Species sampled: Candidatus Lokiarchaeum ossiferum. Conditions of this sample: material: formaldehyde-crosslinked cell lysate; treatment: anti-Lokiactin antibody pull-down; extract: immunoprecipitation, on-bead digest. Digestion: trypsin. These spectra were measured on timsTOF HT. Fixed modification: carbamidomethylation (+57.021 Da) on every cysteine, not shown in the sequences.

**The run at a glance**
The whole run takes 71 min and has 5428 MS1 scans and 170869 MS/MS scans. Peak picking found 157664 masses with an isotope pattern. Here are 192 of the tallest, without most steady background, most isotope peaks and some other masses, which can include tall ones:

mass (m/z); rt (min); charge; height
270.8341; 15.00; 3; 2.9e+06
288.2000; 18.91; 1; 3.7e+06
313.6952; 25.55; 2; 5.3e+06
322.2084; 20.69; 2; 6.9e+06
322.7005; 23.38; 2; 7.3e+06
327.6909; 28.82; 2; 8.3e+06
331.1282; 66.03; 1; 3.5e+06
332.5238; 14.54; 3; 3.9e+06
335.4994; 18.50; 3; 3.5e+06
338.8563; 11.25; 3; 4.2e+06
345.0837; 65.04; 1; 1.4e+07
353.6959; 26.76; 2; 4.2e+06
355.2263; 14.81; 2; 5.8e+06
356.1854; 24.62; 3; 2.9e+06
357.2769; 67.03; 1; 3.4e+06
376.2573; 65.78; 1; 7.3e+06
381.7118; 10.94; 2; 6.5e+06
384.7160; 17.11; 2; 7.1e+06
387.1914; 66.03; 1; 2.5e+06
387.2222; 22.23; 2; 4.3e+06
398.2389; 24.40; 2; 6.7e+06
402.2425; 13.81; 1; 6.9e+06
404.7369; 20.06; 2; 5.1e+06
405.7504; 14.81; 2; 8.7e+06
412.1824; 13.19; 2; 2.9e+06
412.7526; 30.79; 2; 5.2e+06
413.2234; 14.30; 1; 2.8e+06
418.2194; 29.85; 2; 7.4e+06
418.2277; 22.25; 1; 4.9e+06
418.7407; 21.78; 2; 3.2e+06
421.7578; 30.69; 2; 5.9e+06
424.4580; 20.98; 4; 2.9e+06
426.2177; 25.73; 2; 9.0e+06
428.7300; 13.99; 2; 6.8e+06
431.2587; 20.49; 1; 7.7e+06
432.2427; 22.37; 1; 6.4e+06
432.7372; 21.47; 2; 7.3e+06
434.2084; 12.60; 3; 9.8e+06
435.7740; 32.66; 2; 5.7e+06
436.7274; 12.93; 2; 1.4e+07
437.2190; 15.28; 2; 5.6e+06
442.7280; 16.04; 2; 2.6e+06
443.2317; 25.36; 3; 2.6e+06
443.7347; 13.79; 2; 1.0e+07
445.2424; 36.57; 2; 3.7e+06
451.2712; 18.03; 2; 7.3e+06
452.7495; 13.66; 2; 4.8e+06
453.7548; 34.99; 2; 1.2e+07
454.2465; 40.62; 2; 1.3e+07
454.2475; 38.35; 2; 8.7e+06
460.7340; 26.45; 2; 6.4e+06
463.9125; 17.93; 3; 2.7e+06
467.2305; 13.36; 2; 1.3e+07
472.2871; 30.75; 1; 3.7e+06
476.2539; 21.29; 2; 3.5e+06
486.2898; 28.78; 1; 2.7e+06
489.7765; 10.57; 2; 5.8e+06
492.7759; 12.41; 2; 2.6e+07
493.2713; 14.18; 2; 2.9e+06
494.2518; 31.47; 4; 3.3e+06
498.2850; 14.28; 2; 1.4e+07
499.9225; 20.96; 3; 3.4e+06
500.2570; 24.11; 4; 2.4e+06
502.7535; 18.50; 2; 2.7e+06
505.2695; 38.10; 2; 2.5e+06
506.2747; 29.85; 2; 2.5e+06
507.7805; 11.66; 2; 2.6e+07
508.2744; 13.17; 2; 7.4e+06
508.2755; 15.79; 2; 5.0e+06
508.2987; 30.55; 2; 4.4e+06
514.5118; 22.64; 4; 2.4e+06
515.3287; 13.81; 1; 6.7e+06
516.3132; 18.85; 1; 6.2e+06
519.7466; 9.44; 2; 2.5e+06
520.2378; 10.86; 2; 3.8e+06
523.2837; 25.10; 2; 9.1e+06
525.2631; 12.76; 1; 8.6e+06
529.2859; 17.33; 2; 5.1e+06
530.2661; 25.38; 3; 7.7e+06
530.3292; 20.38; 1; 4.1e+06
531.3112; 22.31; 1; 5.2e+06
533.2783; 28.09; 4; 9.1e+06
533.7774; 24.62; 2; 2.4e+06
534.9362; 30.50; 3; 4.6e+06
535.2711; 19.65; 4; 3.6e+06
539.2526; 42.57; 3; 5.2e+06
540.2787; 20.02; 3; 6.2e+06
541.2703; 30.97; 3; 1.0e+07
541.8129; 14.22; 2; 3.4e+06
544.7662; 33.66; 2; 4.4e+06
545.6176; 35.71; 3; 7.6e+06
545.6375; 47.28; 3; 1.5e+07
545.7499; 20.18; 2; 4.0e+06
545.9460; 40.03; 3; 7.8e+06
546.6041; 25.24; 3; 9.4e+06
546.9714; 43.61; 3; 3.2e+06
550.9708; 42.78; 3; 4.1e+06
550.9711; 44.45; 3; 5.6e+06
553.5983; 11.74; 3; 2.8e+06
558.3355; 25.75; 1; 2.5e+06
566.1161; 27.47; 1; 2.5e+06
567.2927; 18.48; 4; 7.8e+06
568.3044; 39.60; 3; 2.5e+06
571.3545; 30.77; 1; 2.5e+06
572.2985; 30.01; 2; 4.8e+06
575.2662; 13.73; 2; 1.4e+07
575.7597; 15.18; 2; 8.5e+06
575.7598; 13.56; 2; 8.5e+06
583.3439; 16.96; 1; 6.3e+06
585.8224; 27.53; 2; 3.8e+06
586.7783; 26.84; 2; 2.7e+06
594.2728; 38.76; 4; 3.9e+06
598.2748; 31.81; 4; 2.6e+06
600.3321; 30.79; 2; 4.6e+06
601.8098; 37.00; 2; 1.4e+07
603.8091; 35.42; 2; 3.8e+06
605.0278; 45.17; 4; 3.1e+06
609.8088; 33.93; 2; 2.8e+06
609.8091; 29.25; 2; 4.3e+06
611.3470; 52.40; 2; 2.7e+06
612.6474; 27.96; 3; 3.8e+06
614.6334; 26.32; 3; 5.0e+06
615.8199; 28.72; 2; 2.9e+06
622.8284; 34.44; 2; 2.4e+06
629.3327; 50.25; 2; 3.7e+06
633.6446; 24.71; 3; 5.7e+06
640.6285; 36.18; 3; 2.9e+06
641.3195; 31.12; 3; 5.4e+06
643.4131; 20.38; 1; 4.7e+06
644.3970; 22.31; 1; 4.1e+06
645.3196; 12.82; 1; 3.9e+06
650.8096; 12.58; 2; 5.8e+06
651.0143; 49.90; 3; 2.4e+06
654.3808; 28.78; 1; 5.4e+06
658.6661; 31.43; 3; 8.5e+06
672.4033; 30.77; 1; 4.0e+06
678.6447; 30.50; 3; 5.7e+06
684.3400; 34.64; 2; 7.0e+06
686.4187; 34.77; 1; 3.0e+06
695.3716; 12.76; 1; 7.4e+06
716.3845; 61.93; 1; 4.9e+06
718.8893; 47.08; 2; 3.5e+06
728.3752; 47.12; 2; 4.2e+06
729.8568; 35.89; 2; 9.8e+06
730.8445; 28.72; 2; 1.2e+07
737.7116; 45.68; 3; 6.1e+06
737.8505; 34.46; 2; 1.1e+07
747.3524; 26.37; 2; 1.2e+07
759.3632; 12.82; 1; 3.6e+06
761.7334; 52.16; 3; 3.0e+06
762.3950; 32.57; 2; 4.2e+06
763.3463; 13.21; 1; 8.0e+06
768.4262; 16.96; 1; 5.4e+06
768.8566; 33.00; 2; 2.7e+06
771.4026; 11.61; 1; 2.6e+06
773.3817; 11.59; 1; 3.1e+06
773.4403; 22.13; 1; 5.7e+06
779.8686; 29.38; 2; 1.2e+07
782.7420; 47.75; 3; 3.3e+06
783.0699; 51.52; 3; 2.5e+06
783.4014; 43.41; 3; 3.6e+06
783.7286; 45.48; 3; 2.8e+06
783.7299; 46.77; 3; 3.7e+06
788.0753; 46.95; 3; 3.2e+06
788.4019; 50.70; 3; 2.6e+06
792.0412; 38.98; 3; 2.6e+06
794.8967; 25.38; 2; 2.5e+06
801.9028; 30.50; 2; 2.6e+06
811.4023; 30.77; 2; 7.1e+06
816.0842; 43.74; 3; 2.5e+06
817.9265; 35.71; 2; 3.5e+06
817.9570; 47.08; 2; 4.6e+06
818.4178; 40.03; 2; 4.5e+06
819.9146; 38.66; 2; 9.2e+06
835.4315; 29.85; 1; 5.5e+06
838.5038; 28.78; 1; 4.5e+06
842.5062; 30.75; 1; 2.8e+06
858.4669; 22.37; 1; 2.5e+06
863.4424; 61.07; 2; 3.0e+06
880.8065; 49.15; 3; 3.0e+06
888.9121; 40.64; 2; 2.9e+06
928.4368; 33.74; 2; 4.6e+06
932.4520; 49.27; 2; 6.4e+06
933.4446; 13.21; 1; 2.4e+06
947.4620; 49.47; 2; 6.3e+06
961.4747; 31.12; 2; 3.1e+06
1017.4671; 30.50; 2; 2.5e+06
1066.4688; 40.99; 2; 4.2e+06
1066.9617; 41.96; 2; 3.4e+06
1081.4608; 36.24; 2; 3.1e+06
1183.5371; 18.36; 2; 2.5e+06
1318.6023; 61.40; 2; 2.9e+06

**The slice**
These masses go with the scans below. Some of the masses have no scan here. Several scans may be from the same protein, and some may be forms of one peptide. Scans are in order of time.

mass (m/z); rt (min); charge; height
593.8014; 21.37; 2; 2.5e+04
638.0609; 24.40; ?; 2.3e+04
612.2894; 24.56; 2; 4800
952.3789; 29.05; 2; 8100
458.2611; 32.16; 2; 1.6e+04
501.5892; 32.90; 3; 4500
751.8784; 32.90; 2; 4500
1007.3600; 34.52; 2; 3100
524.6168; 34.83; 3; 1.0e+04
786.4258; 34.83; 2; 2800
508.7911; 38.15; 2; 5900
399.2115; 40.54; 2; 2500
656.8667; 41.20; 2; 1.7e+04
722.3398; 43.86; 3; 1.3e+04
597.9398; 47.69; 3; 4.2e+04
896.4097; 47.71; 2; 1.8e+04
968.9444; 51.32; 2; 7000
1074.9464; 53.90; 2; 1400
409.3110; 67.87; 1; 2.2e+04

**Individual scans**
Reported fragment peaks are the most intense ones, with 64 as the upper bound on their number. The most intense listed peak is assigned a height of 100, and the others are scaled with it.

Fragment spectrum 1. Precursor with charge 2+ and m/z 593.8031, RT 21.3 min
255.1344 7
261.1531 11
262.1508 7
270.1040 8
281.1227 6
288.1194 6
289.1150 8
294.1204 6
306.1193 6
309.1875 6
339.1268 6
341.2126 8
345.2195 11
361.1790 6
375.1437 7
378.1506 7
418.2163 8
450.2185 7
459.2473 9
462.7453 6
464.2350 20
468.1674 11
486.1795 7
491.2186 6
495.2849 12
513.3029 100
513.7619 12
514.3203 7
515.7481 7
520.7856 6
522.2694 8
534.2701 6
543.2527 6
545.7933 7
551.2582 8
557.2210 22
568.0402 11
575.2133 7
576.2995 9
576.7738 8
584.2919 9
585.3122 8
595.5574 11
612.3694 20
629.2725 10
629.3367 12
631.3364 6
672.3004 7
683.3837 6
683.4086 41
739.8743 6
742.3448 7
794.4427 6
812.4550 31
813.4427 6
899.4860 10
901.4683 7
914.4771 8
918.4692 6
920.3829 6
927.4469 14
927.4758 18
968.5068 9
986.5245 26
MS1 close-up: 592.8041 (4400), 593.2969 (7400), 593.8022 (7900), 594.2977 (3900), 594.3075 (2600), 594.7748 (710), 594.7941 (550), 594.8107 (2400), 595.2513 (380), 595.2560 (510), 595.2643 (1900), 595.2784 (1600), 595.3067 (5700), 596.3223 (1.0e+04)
Top hit: EASSEAVPATPK
Chance of being right: 0.99
Matched peaks: y3 345.2195 | y5 513.3029 | y6 612.3694 | y7 683.4086 | y8 812.4550 | y9 899.4860 | y10 986.5245 | b3 288.1194 | b4 375.1437 | y5-H2O 495.2849 | y8-H2O 794.4427 | y10-H2O 968.5068 | b3-H2O 270.1040 | b5-H2O 486.1795 | b6-H2O 557.2210

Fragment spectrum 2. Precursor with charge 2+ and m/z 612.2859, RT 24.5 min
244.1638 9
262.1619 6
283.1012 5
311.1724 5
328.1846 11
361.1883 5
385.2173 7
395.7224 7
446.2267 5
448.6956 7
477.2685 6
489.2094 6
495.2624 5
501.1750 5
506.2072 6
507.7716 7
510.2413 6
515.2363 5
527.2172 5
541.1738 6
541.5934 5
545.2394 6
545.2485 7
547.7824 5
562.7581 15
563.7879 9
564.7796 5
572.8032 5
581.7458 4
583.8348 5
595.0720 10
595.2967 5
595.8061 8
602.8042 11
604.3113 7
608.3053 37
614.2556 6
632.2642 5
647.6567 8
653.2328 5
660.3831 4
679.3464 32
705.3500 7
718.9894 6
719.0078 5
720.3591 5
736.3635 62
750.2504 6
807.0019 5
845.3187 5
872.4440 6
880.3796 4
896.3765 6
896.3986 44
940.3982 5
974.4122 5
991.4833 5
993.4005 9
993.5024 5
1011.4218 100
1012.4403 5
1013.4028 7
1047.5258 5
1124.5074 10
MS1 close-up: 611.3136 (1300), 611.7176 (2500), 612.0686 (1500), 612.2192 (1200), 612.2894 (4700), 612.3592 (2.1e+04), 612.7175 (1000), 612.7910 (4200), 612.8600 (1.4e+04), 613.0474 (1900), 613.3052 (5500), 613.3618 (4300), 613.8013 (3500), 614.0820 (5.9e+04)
Top hit: VLDCGAGGSYPK
Chance of being right: 0.99
Matched peaks: y2 244.1638 | y6 608.3053 | y7 679.3464 | y8 736.3635 | y9 896.3986 | y9 2+ 448.6956 | y10 1011.4218 | y10 2+ 506.2072 | y11 1124.5074 | y11 2+ 562.7581 | b3 328.1846 | b5 545.2394 | y10-H2O 993.4005

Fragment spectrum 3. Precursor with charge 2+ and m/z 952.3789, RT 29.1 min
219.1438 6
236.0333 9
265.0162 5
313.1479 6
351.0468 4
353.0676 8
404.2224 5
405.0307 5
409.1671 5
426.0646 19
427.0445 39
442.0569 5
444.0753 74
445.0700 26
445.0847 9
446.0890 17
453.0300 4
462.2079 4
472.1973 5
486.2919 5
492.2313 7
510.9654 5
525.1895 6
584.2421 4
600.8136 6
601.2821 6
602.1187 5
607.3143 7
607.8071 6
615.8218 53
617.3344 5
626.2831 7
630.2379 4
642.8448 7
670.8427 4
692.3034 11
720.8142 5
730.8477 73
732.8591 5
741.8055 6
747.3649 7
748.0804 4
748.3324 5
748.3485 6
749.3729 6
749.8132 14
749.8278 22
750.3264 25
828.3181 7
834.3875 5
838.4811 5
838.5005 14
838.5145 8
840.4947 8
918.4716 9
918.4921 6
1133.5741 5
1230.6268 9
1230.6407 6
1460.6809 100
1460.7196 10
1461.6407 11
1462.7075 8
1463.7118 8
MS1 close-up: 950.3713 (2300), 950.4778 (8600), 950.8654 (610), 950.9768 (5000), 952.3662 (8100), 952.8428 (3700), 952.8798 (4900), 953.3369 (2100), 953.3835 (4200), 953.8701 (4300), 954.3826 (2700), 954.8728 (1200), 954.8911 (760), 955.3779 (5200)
Top hit: no reliable match

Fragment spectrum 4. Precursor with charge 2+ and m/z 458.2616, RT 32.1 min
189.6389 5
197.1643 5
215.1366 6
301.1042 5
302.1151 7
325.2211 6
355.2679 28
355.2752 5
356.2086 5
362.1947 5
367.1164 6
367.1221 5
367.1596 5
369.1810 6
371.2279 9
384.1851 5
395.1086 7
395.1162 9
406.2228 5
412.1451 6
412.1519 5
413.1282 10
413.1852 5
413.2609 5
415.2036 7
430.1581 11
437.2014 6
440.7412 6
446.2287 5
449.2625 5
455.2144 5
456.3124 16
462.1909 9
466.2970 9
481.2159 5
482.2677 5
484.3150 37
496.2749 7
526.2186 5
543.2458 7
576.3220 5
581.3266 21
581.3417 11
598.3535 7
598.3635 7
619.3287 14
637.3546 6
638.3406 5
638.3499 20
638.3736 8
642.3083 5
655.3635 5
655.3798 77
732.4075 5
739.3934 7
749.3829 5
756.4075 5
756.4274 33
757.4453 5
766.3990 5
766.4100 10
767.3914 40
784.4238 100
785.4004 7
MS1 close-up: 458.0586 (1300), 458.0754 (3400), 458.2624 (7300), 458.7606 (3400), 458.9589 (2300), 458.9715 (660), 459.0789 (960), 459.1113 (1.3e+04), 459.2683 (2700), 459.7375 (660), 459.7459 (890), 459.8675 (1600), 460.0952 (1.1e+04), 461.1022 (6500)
Top hit: KLIENGEL
Chance of being right: 0.90
Matched peaks: b3 355.2679 | b4 484.3150 | b5 598.3535 | b6 655.3798 | b7 784.4238 | y5-H2O 543.2458 | b5-NH3 581.3266 | b6-NH3 638.3499 | b7-H2O 766.4100 | b7-NH3 767.3914 | a7 756.4274 | internal ENGE 430.1581

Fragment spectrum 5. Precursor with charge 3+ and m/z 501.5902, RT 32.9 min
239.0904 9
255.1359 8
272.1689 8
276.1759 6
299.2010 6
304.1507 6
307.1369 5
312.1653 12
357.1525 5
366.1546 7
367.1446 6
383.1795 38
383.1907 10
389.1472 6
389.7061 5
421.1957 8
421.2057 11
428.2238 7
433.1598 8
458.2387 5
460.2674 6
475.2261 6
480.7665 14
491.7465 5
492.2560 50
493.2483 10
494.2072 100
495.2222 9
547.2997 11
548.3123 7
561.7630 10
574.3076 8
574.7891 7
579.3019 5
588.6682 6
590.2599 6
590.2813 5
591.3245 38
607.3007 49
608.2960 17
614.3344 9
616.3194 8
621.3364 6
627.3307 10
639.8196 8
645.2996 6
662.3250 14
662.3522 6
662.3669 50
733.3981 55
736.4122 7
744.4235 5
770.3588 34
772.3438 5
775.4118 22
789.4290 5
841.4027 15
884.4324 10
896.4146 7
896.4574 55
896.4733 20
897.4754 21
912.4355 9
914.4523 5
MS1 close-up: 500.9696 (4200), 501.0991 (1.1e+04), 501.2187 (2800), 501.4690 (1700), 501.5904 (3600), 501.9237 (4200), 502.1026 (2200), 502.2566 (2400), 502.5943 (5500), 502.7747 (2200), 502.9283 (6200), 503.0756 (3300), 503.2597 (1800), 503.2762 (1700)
Top hit: HGGNQIYAAVYGPR
Chance of being right: 0.99
Matched peaks: y2 272.1689 | y4 492.2560 | y5 591.3245 | y6 662.3669 | y7 733.3981 | y8 896.4574 | b4 366.1546 | b5 494.2072 | b6 607.3007 | b6 2+ 304.1507 | b7 770.3588 | b8 841.4027 | b8 2+ 421.2057 | b9 912.4355 | y3-NH3 312.1653 | y4-NH3 475.2261 | y5-NH3 574.3076 | b6-NH3 590.2599 | a6 579.3019 | a9 884.4324 | internal GGNQ 357.1525

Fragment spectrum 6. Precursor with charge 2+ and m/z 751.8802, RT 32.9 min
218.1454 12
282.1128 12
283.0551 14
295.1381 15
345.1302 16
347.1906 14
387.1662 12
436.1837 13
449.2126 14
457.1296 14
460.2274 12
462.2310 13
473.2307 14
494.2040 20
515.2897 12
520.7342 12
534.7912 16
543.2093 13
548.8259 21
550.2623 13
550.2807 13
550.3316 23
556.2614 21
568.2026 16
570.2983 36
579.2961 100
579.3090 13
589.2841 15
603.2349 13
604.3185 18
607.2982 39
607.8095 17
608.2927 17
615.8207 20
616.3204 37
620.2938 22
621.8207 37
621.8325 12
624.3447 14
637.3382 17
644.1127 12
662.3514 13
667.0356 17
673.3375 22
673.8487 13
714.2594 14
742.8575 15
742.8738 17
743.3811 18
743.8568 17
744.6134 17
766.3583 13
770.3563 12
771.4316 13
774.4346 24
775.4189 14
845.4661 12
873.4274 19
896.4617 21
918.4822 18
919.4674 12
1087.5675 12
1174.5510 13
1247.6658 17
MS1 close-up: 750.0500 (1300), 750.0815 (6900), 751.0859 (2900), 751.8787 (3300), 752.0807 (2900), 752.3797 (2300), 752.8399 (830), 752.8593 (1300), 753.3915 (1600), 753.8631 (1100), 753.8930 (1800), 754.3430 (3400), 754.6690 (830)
Same neutral mass as scan 5, at another charge and at about the same time. Shared peaks include that scan's b5, b6, b7, y6 and y8.
Top hit: HGGNQIYAAVYGPR
Chance of being right: 0.90
Matched peaks: y6 662.3514 | y8 896.4617 | b5 494.2040 | b6 607.2982 | b7 770.3563 | b11 1174.5510 | b6-H2O 589.2841 | a6 579.2961 | p-H2O 2+ 742.8738 | p-H2O 2+ isotope 743.3811

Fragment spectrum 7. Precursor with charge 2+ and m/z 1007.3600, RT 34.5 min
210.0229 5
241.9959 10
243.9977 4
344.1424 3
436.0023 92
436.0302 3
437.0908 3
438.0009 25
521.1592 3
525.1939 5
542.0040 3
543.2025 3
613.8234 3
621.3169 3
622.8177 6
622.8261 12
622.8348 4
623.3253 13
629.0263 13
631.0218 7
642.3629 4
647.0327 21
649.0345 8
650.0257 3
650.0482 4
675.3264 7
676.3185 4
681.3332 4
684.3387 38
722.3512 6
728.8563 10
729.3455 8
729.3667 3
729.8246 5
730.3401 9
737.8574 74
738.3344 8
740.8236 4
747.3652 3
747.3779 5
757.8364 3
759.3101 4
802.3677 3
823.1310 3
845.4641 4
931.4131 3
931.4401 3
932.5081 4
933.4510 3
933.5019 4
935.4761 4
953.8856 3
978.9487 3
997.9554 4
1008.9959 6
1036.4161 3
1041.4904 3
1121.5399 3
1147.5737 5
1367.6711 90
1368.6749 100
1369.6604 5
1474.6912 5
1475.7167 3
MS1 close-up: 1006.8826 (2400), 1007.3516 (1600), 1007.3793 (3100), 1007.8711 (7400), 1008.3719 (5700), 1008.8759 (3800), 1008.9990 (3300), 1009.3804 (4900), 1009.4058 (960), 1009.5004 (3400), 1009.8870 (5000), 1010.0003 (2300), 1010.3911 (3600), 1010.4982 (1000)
Top hit: no peptide assigned

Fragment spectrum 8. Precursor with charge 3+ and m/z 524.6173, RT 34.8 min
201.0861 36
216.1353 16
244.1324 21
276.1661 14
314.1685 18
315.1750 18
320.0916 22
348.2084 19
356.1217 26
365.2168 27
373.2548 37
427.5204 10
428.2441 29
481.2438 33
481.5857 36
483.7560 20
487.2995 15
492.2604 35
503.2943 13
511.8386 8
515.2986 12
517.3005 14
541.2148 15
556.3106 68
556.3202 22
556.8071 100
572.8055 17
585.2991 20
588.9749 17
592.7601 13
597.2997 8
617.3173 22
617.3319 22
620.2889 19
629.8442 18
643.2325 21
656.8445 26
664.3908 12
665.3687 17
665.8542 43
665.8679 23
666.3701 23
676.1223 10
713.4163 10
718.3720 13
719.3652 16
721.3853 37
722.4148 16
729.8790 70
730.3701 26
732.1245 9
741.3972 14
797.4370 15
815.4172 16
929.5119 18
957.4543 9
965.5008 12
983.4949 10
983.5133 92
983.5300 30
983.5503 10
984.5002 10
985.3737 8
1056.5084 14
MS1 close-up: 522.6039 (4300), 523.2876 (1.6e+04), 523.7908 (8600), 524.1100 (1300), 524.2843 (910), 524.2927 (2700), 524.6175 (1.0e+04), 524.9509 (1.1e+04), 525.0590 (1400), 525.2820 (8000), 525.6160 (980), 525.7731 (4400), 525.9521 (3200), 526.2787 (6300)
Top hit: LEAFKPAPTDEVVR
Chance of being right: 0.99
Matched peaks: y3 373.2548 | y5 617.3319 | y6 718.3720 | y7 815.4172 | y9 983.5133 | y9 2+ 492.2604 | y10 2+ 556.3106 | y11 2+ 629.8442 | y12 2+ 665.3687 | y13 2+ 729.8790 | b3 314.1685 | y9-H2O 965.5008 | y9-NH3 2+ 483.7560 | y12-NH3 2+ 656.8445 | y12 2+ isotope 665.8679 | y12 2+ 2nd isotope 666.3701

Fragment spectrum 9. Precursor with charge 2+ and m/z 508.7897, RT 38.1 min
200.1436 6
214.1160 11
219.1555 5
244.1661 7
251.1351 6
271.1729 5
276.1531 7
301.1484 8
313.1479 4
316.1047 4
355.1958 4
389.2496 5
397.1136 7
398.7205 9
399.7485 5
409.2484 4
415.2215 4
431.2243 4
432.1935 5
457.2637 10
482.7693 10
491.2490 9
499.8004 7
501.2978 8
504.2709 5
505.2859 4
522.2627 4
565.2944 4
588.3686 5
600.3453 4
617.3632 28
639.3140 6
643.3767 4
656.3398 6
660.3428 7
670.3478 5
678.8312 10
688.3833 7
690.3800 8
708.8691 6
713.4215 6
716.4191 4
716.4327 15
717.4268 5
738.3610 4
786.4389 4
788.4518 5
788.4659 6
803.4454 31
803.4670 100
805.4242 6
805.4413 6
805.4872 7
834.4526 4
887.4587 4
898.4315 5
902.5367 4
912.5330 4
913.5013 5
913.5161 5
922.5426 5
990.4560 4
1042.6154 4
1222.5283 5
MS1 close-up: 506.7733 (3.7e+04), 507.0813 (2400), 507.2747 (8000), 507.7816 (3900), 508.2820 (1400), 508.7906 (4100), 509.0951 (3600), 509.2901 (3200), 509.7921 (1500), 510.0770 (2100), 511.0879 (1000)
Top hit: NVSVIDTLR
Chance of being right: 0.99
Matched peaks: y3 389.2496 | y4 504.2709 | y5 617.3632 | y6 716.4327 | y7 803.4670 | y8 902.5367 | b2 214.1160 | b3 301.1484 | y2-NH3 271.1729 | y5-NH3 600.3453 | y7-NH3 786.4389 | internal SVID 415.2215

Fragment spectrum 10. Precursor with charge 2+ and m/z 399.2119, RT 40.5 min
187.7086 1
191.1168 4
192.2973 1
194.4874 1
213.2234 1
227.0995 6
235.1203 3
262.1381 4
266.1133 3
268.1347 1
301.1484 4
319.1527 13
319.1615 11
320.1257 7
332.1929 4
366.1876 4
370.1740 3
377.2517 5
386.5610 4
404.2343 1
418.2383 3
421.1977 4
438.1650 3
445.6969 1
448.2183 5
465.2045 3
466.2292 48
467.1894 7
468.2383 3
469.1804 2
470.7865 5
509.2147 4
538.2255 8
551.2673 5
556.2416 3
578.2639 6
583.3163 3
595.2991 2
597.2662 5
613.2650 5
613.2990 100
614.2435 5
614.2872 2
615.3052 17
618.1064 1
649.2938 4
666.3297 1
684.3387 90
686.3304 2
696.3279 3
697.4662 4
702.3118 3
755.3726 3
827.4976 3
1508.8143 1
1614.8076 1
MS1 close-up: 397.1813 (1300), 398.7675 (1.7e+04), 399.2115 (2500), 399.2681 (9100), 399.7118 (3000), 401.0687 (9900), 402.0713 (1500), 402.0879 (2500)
Top hit: LAFFGDK
Chance of being right: 0.99
Matched peaks: y2 262.1381 | y3 319.1615 | y4 466.2292 | y5 613.2990 | y6 684.3387 | b3 332.1929 | y3-H2O 301.1484 | y4-H2O 448.2183 | y5-H2O 595.2991 | y6-H2O 666.3297 | internal FGD 320.1257 | internal FFGD 467.1894

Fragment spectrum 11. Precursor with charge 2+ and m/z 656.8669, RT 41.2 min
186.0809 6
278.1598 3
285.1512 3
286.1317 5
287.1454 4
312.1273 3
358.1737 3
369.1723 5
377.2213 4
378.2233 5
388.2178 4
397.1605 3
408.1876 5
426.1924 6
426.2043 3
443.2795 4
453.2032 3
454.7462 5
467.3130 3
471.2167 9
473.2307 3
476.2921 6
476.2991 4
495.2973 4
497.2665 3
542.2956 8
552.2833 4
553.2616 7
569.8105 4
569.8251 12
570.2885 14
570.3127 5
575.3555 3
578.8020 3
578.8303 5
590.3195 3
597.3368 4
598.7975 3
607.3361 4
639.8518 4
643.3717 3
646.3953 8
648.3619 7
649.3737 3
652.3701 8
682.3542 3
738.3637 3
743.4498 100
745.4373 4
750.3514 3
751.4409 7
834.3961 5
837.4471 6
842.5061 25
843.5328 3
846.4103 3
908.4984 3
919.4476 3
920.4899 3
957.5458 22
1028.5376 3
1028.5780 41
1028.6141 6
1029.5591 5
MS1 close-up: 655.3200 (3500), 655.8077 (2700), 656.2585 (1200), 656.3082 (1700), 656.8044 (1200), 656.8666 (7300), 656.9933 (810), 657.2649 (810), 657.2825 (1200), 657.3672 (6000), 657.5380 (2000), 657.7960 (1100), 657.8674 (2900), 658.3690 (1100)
Top hit: VGQADVPAVVVMK
Chance of being right: 0.99
Matched peaks: y3 377.2213 | y4 476.2921 | y5 575.3555 | y6 646.3953 | y7 743.4498 | y8 842.5061 | y9 957.5458 | y10 1028.5780 | y11 2+ 578.8303 | y12 2+ 607.3361 | b3 285.1512 | b5 471.2167 | b6 570.2885 | b8 738.3637 | b9 837.4471 | y11-H2O 2+ 569.8251 | y11-NH3 2+ 570.3127 | b5-H2O 453.2032 | b6-H2O 552.2833 | b6-NH3 553.2616 | a6 542.2956 | p-NH3 2+ 648.3619

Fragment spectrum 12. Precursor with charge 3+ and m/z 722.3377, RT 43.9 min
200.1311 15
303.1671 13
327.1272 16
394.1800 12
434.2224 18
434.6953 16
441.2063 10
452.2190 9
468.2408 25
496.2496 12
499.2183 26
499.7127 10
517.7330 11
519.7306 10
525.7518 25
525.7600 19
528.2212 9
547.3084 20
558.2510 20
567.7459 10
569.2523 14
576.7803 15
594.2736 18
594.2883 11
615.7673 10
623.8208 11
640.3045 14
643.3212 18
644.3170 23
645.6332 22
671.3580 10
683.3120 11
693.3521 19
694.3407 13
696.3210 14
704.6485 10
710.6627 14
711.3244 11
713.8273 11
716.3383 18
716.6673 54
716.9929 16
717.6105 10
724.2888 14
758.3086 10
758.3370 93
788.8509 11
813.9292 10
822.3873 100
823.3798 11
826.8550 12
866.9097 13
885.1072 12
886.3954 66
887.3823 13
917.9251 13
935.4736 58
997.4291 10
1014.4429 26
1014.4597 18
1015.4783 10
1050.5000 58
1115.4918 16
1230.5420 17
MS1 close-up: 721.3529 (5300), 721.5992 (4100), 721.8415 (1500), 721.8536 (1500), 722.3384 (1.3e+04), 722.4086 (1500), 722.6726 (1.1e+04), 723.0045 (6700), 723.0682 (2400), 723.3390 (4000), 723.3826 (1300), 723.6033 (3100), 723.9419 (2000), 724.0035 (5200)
Top hit: VNHGWVEIDTQQDFDYAK
Chance of being right: 0.99
Matched peaks: y4 496.2496 | y5 643.3212 | y6 758.3370 | y7 886.3954 | y8 1014.4597 | y9 1115.4918 | y9 2+ 558.2510 | y10 1230.5420 | y10 2+ 615.7673 | b5 594.2736 | b6 693.3521 | b7 822.3873 | b8 935.4736 | b8 2+ 468.2408 | b9 1050.5000 | b9 2+ 525.7518 | b11 2+ 640.3045 | y7-H2O 2+ 434.6953 | y8-NH3 997.4291 | y8-NH3 2+ 499.2183 | b14-NH3 2+ 826.8550 | p-H2O 3+ 716.3383 | p-NH3 3+ 716.6673

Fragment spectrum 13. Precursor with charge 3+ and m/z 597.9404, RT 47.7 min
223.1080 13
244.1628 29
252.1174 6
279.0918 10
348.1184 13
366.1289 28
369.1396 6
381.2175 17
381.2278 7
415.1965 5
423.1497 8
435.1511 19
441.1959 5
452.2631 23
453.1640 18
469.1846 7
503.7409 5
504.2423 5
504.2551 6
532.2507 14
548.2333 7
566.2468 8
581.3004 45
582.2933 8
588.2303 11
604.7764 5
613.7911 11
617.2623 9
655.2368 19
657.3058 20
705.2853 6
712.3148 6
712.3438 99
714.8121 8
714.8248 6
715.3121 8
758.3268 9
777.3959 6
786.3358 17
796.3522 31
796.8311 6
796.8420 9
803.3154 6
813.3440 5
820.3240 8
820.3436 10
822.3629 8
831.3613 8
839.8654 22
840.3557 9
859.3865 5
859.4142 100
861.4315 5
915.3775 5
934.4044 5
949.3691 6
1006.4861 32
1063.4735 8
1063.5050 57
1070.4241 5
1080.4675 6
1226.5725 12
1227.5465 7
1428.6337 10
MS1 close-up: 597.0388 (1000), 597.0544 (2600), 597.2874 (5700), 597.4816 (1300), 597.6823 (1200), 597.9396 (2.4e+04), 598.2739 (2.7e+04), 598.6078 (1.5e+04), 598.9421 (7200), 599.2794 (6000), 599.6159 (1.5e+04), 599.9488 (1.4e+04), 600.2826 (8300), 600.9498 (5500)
Top hit: GVQLTDDGM(+15.99)FMEAHPK
Chance of being right: 0.90
Matched peaks: y2 244.1628 | y3 381.2278 | y4 452.2631 | y5 581.3004 | y6 712.3438 | y7 859.4142 | y9 1063.4735 | b10 1080.4675 | y15-NH3 2+ 859.3865 | b4-NH3 381.2175 | b7-NH3 712.3148 | b9-H2O 915.3775 | internal MEAH 469.1846

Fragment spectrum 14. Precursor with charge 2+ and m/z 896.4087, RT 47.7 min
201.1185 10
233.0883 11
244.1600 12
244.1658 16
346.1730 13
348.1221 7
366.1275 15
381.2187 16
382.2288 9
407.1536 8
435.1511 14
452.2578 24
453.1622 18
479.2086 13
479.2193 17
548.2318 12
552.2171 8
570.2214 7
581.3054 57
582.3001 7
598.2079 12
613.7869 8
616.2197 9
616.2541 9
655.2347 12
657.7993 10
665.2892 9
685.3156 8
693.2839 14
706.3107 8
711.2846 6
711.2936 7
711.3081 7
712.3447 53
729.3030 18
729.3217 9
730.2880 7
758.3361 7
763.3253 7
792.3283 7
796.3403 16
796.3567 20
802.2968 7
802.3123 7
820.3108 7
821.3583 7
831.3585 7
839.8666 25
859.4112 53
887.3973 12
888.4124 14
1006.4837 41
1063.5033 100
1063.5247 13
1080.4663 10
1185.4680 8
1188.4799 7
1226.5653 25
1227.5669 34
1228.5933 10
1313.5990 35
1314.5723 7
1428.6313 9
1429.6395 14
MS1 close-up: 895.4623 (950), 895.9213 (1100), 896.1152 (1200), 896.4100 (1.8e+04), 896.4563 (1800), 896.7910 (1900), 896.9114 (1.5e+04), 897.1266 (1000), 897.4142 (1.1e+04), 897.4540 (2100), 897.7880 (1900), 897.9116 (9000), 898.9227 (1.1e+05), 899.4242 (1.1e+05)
Same neutral mass as scan 13, at another charge and at about the same time. The peaks in common include scan 13's b10, y2, y3, y4, y5, y6 and y7.
Top hit: GVQLTDDGM(+15.99)FMEAHPK
Chance of being right: 0.50
Competing matches: something unlisted (0.50)
Matched peaks: y2 244.1658 | y3 381.2187 | y4 452.2578 | y5 581.3054 | y6 712.3447 | y7 859.4112 | b10 1080.4663 | p-H2O 2+ 887.3973

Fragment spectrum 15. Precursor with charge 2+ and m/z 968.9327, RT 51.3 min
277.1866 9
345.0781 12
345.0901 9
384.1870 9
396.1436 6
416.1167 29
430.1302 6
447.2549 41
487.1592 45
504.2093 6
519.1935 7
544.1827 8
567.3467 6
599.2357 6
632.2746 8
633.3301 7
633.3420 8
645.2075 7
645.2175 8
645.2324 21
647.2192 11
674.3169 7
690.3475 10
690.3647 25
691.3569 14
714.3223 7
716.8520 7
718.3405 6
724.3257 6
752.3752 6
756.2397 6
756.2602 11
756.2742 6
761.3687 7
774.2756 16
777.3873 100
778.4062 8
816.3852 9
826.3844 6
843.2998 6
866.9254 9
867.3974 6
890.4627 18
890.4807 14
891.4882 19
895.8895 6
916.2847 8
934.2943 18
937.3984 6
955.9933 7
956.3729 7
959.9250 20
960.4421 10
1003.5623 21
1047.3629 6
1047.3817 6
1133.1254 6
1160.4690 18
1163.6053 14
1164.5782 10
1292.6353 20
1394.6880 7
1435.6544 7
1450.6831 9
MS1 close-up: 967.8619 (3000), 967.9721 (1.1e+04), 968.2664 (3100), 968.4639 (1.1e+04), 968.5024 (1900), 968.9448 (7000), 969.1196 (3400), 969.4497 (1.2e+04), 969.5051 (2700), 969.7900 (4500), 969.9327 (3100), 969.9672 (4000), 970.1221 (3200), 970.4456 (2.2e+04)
Top hit: not identified

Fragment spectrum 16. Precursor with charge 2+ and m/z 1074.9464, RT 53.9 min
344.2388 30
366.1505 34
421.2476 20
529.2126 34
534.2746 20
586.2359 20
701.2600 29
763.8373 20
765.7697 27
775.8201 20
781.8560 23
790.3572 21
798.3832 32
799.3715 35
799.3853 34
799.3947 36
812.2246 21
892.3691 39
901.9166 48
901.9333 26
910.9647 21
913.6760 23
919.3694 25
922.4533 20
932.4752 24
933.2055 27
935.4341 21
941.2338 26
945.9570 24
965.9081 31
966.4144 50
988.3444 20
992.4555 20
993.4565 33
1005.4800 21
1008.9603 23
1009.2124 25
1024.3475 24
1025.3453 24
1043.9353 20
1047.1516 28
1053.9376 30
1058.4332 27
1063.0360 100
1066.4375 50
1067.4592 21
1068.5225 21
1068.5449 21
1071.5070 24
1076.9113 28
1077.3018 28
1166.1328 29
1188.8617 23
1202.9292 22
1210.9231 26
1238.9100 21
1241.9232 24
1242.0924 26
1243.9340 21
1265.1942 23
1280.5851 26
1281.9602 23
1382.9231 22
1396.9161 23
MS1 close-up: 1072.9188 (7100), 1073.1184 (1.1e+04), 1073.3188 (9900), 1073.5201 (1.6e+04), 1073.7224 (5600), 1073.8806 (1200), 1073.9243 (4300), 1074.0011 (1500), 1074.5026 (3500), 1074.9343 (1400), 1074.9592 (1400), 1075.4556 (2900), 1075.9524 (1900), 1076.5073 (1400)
Top hit: MSFYGDCYNNVTYDLMR
Chance of being right: 0.99
Matched peaks: y4 534.2746 | y6 798.3832 | y14 2+ 892.3691 | y15 2+ 965.9081 | b3 366.1505 | b4 529.2126 | b5 586.2359 | b6 701.2600 | b8 1024.3475 | p-NH3 2+ 1066.4375 | y15 2+ isotope 966.4144 | b8 isotope 1025.3453

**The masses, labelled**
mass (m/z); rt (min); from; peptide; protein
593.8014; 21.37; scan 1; EASSEAVPATPK; Ribonuclease PH (A0ABY6HS78)
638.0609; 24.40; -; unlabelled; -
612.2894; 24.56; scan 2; VLDCGAGGSYPK; Ubiquinone biosynthesis O-methyltransferase, mitochondrial (A0ABY6HS85)
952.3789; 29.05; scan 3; unlabelled; -
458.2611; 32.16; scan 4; KLIENGEL; MobA-like NTP transferase domain-containing protein (A0ABY6HWM5)
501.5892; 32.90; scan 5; HGGNQIYAAVYGPR; Ribonuclease PH (A0ABY6HS78)
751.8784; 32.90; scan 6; HGGNQIYAAVYGPR; Ribonuclease PH (A0ABY6HS78)
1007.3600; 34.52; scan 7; unlabelled; -
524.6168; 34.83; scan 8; LEAFKPAPTDEVVR; Uncharacterized protein (A0ABY6HS47)
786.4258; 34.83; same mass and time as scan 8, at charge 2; LEAFKPAPTDEVVR; Uncharacterized protein (A0ABY6HS47)
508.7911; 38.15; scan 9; NVSVIDTLR; CoB--CoM heterodisulfide reductase iron-sulfur subunit A (A0ABY6HQG4)
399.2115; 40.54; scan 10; LAFFGDK; Ubiquinone biosynthesis O-methyltransferase, mitochondrial (A0ABY6HS85)
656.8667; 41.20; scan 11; VGQADVPAVVVMK; Ribonuclease PH (A0ABY6HS78)
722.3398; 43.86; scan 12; VNHGWVEIDTQQDFDYAK; MobA-like NTP transferase domain-containing protein (A0ABY6HWM5)
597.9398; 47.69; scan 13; GVQLTDDGM(+15.99)FMEAHPK; CoB--CoM heterodisulfide reductase iron-sulfur subunit A (A0ABY6HQG4)
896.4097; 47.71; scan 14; GVQLTDDGM(+15.99)FMEAHPK (uncertain); CoB--CoM heterodisulfide reductase iron-sulfur subunit A (A0ABY6HQG4), if the peptide is right
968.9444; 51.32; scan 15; unlabelled; -
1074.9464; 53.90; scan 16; MSFYGDCYNNVTYDLMR; Ornithine carbamoyltransferase (A0ABY6HXZ8)
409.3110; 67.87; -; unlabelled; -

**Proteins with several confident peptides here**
- Scans 1, 5, 6 and 11: 3 peptides of Ribonuclease PH (NEF87_002550, A0ABY6HS78). These scans cover residues 52-65, 187-199 and 269-280 of its 322 residues.
- Scans 2 and 10: 2 peptides of Ubiquinone biosynthesis O-methyltransferase, mitochondrial (NEF87_001614, A0ABY6HS85). These scans cover residues 26-44 of its 204 residues.
- Scans 4 and 12: 2 peptides of MobA-like NTP transferase domain-containing protein (NEF87_004220, A0ABY6HWM5). These scans cover residues 298-323 of its 323 residues.
- Scans 9 and 13: 2 peptides of CoB--CoM heterodisulfide reductase iron-sulfur subunit A (NEF87_002030, A0ABY6HQG4). These scans cover residues 511-526 and 608-616 of its 661 residues. Scan 14 may belong here too.